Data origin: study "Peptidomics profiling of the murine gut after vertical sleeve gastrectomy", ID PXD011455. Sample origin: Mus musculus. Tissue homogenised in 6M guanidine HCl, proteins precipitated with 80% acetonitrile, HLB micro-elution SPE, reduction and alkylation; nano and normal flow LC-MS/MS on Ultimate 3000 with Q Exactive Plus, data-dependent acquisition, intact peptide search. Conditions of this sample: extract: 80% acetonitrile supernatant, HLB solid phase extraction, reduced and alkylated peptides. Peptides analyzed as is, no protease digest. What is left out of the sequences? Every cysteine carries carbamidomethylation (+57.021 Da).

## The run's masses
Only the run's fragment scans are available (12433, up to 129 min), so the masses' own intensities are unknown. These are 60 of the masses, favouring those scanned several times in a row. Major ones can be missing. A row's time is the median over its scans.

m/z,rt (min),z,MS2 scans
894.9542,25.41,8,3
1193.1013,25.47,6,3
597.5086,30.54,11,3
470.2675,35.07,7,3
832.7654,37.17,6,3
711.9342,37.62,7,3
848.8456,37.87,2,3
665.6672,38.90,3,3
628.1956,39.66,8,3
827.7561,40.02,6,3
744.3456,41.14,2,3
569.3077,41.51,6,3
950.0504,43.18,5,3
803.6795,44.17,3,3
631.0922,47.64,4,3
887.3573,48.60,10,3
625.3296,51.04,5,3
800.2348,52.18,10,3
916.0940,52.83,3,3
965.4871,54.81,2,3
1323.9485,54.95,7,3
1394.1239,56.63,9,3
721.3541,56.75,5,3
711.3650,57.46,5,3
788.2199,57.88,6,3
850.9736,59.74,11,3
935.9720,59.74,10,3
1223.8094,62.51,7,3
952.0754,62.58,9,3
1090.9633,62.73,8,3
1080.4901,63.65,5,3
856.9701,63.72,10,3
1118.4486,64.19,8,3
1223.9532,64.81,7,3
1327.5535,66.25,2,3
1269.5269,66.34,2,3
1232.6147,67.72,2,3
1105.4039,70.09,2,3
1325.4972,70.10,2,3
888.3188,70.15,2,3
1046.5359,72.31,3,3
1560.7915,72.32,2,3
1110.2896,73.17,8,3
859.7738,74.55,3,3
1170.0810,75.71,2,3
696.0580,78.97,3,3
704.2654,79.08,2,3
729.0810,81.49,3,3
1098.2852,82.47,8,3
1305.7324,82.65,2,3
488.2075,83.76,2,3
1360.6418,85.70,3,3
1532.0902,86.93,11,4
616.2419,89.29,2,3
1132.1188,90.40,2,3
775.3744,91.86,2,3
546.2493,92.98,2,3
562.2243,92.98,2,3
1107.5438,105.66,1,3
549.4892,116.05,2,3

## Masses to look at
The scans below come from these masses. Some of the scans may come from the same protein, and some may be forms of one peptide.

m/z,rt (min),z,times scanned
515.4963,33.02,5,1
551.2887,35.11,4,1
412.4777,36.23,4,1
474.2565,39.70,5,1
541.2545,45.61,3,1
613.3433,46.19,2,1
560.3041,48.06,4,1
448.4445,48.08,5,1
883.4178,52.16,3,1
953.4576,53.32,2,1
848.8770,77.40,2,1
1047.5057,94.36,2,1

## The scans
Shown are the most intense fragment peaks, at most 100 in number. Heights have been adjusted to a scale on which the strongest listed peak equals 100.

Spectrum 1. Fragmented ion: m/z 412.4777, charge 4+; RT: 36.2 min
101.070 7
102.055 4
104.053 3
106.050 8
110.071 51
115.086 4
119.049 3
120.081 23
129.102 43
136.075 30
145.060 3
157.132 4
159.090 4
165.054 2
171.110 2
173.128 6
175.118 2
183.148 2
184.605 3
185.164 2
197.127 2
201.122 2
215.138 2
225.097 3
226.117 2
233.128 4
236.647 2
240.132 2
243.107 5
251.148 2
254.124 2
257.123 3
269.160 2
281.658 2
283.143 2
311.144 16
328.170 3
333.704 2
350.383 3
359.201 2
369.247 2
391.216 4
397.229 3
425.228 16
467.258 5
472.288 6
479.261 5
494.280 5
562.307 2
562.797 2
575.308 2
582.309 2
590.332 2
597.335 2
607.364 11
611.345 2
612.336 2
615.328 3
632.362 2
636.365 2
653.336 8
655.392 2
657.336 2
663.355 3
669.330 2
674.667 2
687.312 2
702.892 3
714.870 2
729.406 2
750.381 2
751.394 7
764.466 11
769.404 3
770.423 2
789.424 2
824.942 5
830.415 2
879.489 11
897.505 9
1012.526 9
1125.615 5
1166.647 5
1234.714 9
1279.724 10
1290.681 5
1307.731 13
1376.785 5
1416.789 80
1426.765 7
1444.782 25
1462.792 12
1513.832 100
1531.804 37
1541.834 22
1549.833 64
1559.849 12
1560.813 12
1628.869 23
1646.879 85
Peaks accounted for: y1 (106.05), y2 (243.11), y6 (769.40), y7 (897.51), y8 (1012.53), y9 (1125.62), y12^3 (479.26), y13 (1549.83), b3^2 (184.61), b4 (425.23), b7 (750.38), b12^2 (702.89), b13 (1541.83), y2-H2O (225.10), y6-H2O (751.39), y7-H2O (879.49), y13-H2O (1531.80), a4 (397.23), a13 (1513.83), p (1646.88), int. NRG (328.17), imm(H) (110.07), imm(W) (159.09)
Peptide candidates:
1) PNRGPLDKWRALHS (confidence 99%)
From: Large ribosomal subunit protein uL16 (Rpl10, Q6ZWV3)

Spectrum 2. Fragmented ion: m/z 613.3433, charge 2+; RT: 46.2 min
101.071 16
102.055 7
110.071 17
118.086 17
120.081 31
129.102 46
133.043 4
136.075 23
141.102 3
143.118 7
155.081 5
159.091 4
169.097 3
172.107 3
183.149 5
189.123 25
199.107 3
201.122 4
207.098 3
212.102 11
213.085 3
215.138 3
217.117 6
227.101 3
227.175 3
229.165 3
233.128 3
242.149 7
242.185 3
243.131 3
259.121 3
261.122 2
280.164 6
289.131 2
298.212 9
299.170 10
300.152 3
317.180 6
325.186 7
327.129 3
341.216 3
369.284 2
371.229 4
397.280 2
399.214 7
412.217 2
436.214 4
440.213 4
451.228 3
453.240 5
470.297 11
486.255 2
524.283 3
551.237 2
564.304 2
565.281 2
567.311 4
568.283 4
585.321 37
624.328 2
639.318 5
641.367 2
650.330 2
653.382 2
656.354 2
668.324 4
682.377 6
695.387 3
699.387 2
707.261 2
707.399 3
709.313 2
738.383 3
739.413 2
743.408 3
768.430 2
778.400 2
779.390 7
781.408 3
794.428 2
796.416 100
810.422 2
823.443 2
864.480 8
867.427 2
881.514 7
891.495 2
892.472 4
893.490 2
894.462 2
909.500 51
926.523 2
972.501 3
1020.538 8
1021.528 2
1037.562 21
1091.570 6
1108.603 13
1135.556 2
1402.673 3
Peaks accounted for: y1 (118.09), y2 (189.12), y3 (317.18), y6 (641.37), b2 (242.19), b3 (371.23), b4 (470.30), b5 (585.32), b6 (682.38), b7 (796.42), b8 (909.50), b9 (1037.56), b10 (1108.60), y3-H2O (299.17), y3-NH3 (300.15), y6-NH3 (624.33), y7-H2O (738.38), b5-H2O (567.31), b7-H2O (778.40), b7-NH3 (779.39), b8-H2O (891.50), b8-NH3 (892.47), b9-NH3 (1020.54), b10-NH3 (1091.57), int. PN (212.10), int. DP (213.09), int. LE-CO (215.14), int. IQ (242.15), int. LE (243.13), int. PNI (325.19), int. DPN (327.13), int. DPNI (440.21), int. PNIQA (524.28), imm(Q) (101.07), imm(E) (102.06)
Peptide candidates:
1) KLEVDPNIQAV (confidence 99%)
From: Keratin, type II cytoskeletal 8 (Krt8, P11679) (or a close relative)

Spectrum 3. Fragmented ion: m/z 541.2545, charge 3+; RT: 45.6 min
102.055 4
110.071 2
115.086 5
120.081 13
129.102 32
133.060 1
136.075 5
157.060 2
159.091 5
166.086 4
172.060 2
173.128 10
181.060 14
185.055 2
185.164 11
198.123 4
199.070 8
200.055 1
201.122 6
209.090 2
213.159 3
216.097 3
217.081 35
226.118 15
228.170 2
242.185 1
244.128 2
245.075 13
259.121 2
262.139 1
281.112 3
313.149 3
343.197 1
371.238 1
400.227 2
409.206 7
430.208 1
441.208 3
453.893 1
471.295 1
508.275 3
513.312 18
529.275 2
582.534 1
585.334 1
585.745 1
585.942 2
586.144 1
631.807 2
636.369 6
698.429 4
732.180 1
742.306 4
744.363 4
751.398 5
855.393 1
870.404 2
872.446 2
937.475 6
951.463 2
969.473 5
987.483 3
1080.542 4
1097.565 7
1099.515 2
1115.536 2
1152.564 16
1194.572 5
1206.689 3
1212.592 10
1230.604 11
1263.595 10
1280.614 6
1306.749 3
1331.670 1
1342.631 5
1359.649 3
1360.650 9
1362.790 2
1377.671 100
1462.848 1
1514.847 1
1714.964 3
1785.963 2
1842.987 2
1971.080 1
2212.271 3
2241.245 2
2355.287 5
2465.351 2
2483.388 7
Peaks accounted for: y1 (166.09), y2 (281.11), y3 (409.21), y4 (508.28), y5 (636.37), y6 (751.40), y7 (937.48), y9 (1152.56), y10 (1280.61), y11 (1377.67), b2 (245.08), y10-NH3 (1263.60), y10-H2O^2 (631.81), y11-NH3 (1360.65), a2 (217.08), int. PQ-CO (198.12), int. QS (216.10), int. PQ (226.12), int. KV (228.17), int. DK (244.13), int. PQS (313.15), int. DKV (343.20), int. WDK (430.21), int. PQSQ (441.21), int. WDKV (529.28), imm(E) (102.06), imm(F) (120.08), imm(W) (159.09)
Peptide candidates:
1) DEPQSQWDKVKDF (confidence 99%)
From: Apolipoprotein A-I (Apoa1, Q00623)

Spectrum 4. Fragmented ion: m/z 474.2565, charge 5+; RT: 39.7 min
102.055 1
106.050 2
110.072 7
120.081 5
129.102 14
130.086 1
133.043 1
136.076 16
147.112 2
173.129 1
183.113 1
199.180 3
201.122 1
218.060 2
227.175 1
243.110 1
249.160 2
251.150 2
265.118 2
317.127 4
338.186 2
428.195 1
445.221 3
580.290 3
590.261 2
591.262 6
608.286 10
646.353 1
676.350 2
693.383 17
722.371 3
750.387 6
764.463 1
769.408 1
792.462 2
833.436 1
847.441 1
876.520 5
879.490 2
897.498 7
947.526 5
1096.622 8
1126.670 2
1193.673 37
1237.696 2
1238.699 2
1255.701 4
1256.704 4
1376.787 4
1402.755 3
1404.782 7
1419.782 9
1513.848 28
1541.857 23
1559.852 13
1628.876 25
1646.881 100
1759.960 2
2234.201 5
Relative to scan 1, the neutral mass is about 720.36 Da heavier. The peaks in common include that scan's y1, y2, y6 and y7.
Peaks accounted for: y1 (106.05), y2 (243.11), y6 (769.41), y7 (897.50), y8^3 (338.19), y14 (1646.88), y15 (1759.96), b2 (218.06), b3 (317.13), b4 (445.22), b5 (608.29), y7-H2O (879.49), y14-H2O (1628.88), b4-NH3 (428.20), b5-NH3 (591.26), a1 (133.04), a5 (580.29), int. LH (251.15), imm(H) (110.07), imm(Y) (136.08)
Peptide candidates:
1) CGVKYIPNRGPLDKWRALHS (confidence 99%)
From: Large ribosomal subunit protein uL16 (Rpl10, Q6ZWV3)

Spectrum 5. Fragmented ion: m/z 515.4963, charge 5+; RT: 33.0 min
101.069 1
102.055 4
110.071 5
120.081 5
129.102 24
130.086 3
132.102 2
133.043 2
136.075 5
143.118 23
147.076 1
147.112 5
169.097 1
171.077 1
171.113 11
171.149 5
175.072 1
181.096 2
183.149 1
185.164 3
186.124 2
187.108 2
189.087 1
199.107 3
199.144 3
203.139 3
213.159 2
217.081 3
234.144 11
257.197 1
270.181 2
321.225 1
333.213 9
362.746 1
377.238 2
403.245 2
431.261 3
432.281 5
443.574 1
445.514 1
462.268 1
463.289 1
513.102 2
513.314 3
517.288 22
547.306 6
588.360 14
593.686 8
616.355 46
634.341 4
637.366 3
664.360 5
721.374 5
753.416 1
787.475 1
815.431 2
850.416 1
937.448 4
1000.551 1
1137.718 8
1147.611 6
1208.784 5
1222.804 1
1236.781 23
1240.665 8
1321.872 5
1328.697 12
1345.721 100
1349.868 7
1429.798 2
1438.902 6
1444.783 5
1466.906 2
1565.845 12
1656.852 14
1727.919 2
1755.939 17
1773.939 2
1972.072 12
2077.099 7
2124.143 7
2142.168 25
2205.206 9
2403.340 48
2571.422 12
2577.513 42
Peaks accounted for: y1 (147.11), y2 (234.14), y3 (333.21), y4 (432.28), y5 (547.31), y6 (634.34), y7 (721.37), y8 (850.42), y9 (937.45), y19 (2077.10), y20 (2205.21), y22 (2403.34), b2 (171.11), b3 (270.18), b14^3 (513.31), b20 (2142.17), y1-H2O (129.10), y1-NH3 (130.09), b20-H2O (2124.14), a2 (143.12), imm(E) (102.06)
Peptide candidates:
1) AVVVKKIETRDGKLVSESSDVVSK (confidence 99%)
From: Keratin, type II cytoskeletal 8 (Krt8, P11679) (or a close relative)

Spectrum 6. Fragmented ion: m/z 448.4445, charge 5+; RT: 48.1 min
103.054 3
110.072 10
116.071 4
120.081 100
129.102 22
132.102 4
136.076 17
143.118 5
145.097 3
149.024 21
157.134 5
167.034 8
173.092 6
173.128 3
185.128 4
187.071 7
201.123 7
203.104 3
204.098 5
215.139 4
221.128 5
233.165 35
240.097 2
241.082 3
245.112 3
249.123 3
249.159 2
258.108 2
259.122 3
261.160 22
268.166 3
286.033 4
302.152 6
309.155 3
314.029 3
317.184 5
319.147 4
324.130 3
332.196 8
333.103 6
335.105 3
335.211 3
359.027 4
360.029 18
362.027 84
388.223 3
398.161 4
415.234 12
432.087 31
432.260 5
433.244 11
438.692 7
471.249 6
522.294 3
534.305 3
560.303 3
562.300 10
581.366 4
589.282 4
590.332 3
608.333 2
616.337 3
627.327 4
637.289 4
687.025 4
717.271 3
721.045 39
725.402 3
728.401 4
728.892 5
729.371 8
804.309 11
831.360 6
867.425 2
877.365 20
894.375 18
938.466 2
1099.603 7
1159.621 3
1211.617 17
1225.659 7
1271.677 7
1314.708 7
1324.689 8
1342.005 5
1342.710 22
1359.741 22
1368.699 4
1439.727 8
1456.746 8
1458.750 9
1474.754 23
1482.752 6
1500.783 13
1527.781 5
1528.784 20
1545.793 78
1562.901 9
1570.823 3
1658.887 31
Peaks accounted for: y2 (204.10), y3 (317.18), y5 (608.33), y11 (1359.74), y12 (1474.75), y13 (1545.79), y14 (1658.89), b2 (261.16), b3 (332.20), b4 (433.24), y2-NH3 (187.07), y11-NH3 (1342.71), y12-H2O (1456.75), y12-NH3^2 (729.37), y13-H2O (1527.78), y13-NH3 (1528.78), b4-H2O (415.23), b5-H2O (562.30), a2 (233.17), p^4 (560.30), int. AT-CO (145.10), int. IA-CO (157.13), int. AT (173.09), int. IA (185.13), int. TF-CO (221.13), int. TF (249.12), int. ADH (324.13), imm(H) (110.07), imm(F) (120.08), imm(Y) (136.08)
Peptide candidates:
1) FIATFIADHIRHHAKYLNA (confidence 99%)
From: S-formylglutathione hydrolase (Esd, Q9R0P3)

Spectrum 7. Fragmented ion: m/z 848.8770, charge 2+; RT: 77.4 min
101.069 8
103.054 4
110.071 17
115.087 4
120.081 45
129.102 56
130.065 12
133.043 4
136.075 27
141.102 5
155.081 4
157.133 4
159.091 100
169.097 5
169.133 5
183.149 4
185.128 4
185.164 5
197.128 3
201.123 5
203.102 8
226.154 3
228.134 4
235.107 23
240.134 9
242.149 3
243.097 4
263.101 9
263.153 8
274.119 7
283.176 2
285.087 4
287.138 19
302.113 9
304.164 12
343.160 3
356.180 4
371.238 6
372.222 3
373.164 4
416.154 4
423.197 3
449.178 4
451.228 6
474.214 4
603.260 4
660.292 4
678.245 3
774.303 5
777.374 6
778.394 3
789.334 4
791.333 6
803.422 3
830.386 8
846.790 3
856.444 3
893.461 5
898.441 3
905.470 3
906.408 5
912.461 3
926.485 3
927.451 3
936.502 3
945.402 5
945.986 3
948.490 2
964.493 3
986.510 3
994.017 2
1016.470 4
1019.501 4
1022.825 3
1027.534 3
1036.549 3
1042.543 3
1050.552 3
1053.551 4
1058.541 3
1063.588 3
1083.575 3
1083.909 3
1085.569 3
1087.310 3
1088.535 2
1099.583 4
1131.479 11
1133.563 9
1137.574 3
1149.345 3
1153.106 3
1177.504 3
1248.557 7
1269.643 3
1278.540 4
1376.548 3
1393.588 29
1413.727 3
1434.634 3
Peaks accounted for: y2 (304.16), y6 (777.37), y7 (906.41), y8 (1019.50), y9 (1133.56), y10 (1248.56), y11 (1434.63), b2 (263.10), b3 (449.18), b5 (678.25), b6 (791.33), b9 (1177.50), b10 (1278.54), b11 (1393.59), b6-NH3 (774.30), b11-NH3 (1376.55), a2 (235.11), int. DNL (343.16), int. WDN (416.15), int. KETD (474.21), imm(F) (120.08), imm(W) (159.09)
Peptide candidates:
1) DFWDNLEKETDWV (confidence 99%)
From: Apolipoprotein A-I (Apoa1, Q00623)

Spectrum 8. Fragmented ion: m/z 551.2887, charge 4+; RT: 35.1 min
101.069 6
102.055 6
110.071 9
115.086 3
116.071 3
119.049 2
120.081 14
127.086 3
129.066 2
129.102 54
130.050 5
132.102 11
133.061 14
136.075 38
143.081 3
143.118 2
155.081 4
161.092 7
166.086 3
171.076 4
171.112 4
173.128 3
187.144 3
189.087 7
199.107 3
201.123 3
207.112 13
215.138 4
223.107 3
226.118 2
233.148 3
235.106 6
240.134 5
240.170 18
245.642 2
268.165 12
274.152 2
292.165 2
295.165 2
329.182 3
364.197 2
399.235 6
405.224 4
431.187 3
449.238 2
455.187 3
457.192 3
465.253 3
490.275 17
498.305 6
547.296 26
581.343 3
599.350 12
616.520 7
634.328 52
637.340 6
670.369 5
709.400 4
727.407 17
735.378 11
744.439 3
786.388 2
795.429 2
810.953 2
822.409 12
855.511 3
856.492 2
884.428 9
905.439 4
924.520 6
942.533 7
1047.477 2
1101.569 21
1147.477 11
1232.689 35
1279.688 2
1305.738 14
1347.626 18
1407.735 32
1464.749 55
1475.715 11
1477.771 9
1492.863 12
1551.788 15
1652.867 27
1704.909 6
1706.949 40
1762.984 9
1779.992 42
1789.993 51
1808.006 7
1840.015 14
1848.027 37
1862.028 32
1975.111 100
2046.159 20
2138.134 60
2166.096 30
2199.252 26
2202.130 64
Peaks accounted for: y1 (166.09), y4 (490.28), y4^2 (245.64), y5 (547.30), y5^2 (274.15), y6 (634.33), y7 (735.38), y8 (822.41), y12 (1347.63), y13 (1475.72), b1 (130.05), b3 (399.24), b4 (498.31), b5 (599.35), b6 (727.41), b7 (855.51), b8 (942.53), b5-H2O (581.34), b6-H2O (709.40), b8-H2O (924.52), b13-NH3 (1551.79), a1 (102.06), a2 (215.14), p^2 (1101.57), p (2202.13), int. VTQ (329.18), imm(F) (120.08), imm(Y) (136.08)
Peptide candidates:
1) [Acetyl]-SIRVTQKSYKM[Oxidation]STSGPRAF (confidence 99%)
From: Keratin, type II cytoskeletal 8 (Krt8, P11679) (or a close relative)

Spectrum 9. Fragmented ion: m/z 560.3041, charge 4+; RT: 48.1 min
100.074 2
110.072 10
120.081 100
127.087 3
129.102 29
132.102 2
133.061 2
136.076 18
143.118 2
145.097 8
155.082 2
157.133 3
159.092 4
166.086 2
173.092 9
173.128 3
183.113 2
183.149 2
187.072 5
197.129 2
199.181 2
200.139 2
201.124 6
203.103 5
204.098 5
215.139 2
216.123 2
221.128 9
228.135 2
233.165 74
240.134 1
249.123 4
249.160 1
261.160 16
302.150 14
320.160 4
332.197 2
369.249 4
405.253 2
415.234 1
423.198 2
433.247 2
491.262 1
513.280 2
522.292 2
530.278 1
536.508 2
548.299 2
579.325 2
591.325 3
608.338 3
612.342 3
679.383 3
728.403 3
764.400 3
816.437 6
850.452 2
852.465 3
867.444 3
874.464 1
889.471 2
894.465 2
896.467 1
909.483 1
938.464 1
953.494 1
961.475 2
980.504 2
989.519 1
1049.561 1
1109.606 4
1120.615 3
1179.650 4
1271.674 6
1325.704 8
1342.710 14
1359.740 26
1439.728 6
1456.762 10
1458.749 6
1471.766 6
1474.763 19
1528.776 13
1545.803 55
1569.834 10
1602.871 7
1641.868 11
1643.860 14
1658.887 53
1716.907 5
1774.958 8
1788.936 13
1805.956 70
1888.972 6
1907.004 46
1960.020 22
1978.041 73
The same neutral mass as scan 6, at another charge and at about the same time. Shared peaks include scan 6's b3, b4, y2, y5, y11, y12, y13 and y14.
Peaks accounted for: y2 (204.10), y5 (608.34), y6 (679.38), y7 (816.44), y8 (953.49), y9 (1109.61), y11 (1359.74), y12 (1474.76), y13 (1545.80), y14 (1658.89), y15 (1805.96), y16 (1907.00), y17 (1978.04), y17^2 (989.52), b2 (261.16), b3 (332.20), b4 (433.25), y2-NH3 (187.07), y11-NH3 (1342.71), y12-H2O (1456.76), y13-NH3 (1528.78), y13-H2O^2 (764.40), y14-NH3 (1641.87), y15-NH3 (1788.94), y17-H2O (1960.02), b4-H2O (415.23), a2 (233.17), a4 (405.25), int. AT-CO (145.10), int. AT-H2O (155.08), int. AT (173.09), int. AK (200.14), int. TF-CO (221.13), int. LN (228.14), int. TF (249.12), int. ATF-H2O (302.15), int. ATF (320.16), imm(H) (110.07), imm(F) (120.08), imm(Y) (136.08)
Peptide candidates:
1) FIATFIADHIRHHAKYLNA (confidence 99%)
From: S-formylglutathione hydrolase (Esd, Q9R0P3)

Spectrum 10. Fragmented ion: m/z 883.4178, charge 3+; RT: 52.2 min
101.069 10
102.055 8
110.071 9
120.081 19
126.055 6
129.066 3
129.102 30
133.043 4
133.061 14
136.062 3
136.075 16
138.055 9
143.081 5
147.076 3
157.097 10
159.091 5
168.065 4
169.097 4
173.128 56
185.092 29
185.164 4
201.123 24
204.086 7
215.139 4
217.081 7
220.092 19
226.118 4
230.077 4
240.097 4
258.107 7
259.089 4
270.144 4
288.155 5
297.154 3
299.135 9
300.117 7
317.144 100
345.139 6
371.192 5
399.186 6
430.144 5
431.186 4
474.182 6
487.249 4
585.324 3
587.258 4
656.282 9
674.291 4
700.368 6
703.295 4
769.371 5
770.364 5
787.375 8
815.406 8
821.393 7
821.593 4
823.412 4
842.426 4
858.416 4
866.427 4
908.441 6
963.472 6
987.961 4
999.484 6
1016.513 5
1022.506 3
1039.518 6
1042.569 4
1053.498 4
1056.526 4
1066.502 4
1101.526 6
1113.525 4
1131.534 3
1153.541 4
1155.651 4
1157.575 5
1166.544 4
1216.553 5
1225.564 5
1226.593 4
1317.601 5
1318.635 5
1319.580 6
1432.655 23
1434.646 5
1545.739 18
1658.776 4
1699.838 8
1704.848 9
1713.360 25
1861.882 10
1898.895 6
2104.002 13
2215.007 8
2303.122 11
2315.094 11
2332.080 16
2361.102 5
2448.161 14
Peaks accounted for: y1 (133.06), y2 (220.09), y3 (317.14), y5 (487.25), y10 (1016.51), y11 (1131.53), y17 (1861.88), y19 (2104.00), y21 (2361.10), y22 (2448.16), b2 (201.12), b3 (288.16), b6 (674.29), b7 (787.38), b21 (2332.08), b21^2 (1166.54), y3-H2O (299.14), y3-NH3 (300.12), y10-NH3 (999.48), y11-H2O (1113.53), y20-NH3 (2215.01), b3-H2O (270.14), b4-H2O (399.19), b6-H2O (656.28), b7-H2O (769.37), b7-NH3 (770.36), b21-NH3 (2315.09), a2 (173.13), int. PS-CO (157.10), int. PS (185.09), int. SE (217.08), int. EQ-H2O (240.10), int. EQ (258.11), int. SEQ (345.14), int. QEL (371.19), int. SEQE (474.18), imm(Q) (101.07), imm(E) (102.06), imm(C(cam)) (133.04)
Peptide candidates:
1) SLSEQELLDCDKVDKACLGGLPSN (confidence 90%)
From: Cathepsin F (Ctsf, Q9R013)

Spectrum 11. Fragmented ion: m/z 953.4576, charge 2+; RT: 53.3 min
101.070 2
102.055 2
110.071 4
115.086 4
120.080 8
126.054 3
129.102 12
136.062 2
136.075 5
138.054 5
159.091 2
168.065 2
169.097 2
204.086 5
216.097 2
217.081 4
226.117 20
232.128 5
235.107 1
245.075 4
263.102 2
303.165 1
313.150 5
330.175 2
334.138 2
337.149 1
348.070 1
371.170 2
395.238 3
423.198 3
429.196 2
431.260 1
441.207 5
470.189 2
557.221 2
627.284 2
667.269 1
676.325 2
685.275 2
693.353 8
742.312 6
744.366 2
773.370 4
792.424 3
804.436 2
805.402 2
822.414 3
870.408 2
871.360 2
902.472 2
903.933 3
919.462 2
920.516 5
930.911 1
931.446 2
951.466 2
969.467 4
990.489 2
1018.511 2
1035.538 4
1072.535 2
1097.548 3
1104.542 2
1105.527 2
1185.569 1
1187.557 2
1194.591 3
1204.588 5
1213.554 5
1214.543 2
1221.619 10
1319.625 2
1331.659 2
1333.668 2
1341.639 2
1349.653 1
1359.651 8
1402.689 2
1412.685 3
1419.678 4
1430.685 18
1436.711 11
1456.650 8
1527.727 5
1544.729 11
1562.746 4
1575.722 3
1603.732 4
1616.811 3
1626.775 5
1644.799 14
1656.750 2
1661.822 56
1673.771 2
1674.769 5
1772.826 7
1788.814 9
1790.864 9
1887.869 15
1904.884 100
Against scan 3, the neutral mass is about 284.16 Da heavier. Shared peaks include that scan's b2. Moved by the same mass: scan 3's y3 to 693.35 (y6 here), y4 to 792.42 (y7 here), y5 to 920.52 (y8 here), y6 to 1035.54 (y9 here), y7 to 1221.62 (y10 here).
Peaks accounted for: y2 (232.13), y3 (303.17), y6 (693.35), y7 (792.42), y8 (920.52), y9 (1035.54), y10 (1221.62), y12 (1436.71), y14 (1661.82), y15 (1790.86), b2 (245.08), b4 (470.19), b5 (557.22), b6 (685.28), b7 (871.36), b10 (1213.55), b11 (1341.64), b12 (1456.65), b13 (1603.73), b14 (1674.77), b15 (1788.81), y6-NH3 (676.33), y9-NH3 (1018.51), y10-NH3 (1204.59), y11-H2O (1331.66), y12-NH3 (1419.68), y14-NH3 (1644.80), y14-H2O^2 (822.41), b6-H2O (667.27), b14-H2O (1656.75), a2 (217.08), int. PQS (313.15), int. DFA (334.14), int. PQSQ (441.21), int. PQSQW (627.28), int. PQSQWD (742.31), imm(Q) (101.07), imm(E) (102.06), imm(F) (120.08), imm(W) (159.09)
Peptide candidates:
1) DEPQSQWDKVKDFANV (confidence 90%)
From: Apolipoprotein A-I (Apoa1, Q00623)

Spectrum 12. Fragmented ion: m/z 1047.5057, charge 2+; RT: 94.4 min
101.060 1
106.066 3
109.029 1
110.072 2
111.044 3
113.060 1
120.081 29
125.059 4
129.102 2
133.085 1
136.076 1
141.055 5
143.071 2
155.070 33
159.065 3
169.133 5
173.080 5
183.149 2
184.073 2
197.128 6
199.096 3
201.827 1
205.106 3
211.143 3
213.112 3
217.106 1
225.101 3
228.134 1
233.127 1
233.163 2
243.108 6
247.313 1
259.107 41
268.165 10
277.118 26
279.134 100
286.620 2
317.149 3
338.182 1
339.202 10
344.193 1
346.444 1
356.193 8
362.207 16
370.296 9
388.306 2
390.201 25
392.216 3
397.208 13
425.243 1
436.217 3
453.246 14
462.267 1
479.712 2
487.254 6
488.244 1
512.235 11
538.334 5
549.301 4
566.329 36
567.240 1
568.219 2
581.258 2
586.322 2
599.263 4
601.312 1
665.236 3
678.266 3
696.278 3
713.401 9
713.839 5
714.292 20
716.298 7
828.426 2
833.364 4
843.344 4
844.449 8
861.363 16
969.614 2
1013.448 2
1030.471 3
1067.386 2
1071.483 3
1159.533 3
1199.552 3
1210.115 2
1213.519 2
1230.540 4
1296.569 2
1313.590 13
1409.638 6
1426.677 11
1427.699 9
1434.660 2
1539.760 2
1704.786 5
Peaks accounted for: y2 (279.13), y3 (392.22), y7 (844.45), y15 (1704.79), b2 (277.12), b3 (390.20), b4 (487.25), b5 (586.32), b2-H2O (259.11), a3 (362.21), int. PVA (268.17), int. PIQ (339.20), int. IQN (356.19), int. PVAE (397.21), int. PIQN (453.25), int. PVAED (512.24), int. PIQNL (566.33), int. PVAEDS (599.26), imm(F) (120.08), imm(Y) (136.08)
Peptide candidates:
1) [Acetyl]-SFIPVAEDSDFPIQNLPY (confidence 90%)
From: Fumarylacetoacetase (Fah, P35505)

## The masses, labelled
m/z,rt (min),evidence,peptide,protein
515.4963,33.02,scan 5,AVVVKKIETRDGKLVSESSDVVSK,Krt8 (or a close relative)
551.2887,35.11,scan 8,[Acetyl]-SIRVTQKSYKM[Oxidation]STSGPRAF,Krt8 (or a close relative)
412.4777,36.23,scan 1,PNRGPLDKWRALHS,Rpl10
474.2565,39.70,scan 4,CGVKYIPNRGPLDKWRALHS,Rpl10
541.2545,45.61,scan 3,DEPQSQWDKVKDF,Apoa1
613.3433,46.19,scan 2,KLEVDPNIQAV,Krt8 (or a close relative)
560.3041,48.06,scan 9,FIATFIADHIRHHAKYLNA,Esd
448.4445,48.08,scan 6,FIATFIADHIRHHAKYLNA,Esd
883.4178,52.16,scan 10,SLSEQELLDCDKVDKACLGGLPSN,Ctsf
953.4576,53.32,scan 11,DEPQSQWDKVKDFANV,Apoa1
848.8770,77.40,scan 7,DFWDNLEKETDWV,Apoa1
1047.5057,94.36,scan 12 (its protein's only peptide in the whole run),[Acetyl]-SFIPVAEDSDFPIQNLPY,Fah (rests on one peptide)

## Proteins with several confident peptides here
- Scans 1 and 4: 2 peptides of Large ribosomal subunit protein uL16 (Rpl10, Q6ZWV3). These scans cover residues 195-214 of its 214 residues.
- Scans 2, 5 and 8: 3 peptides of Keratin, type II cytoskeletal 8 (Krt8, P11679). These scans cover residues 2-20, 83-93 and 467-490 of its 490 residues.
- Scans 3, 7 and 11: 3 peptides of Apolipoprotein A-I (Apoa1, Q00623). These scans cover residues 25-40 and 93-105 of its 264 residues.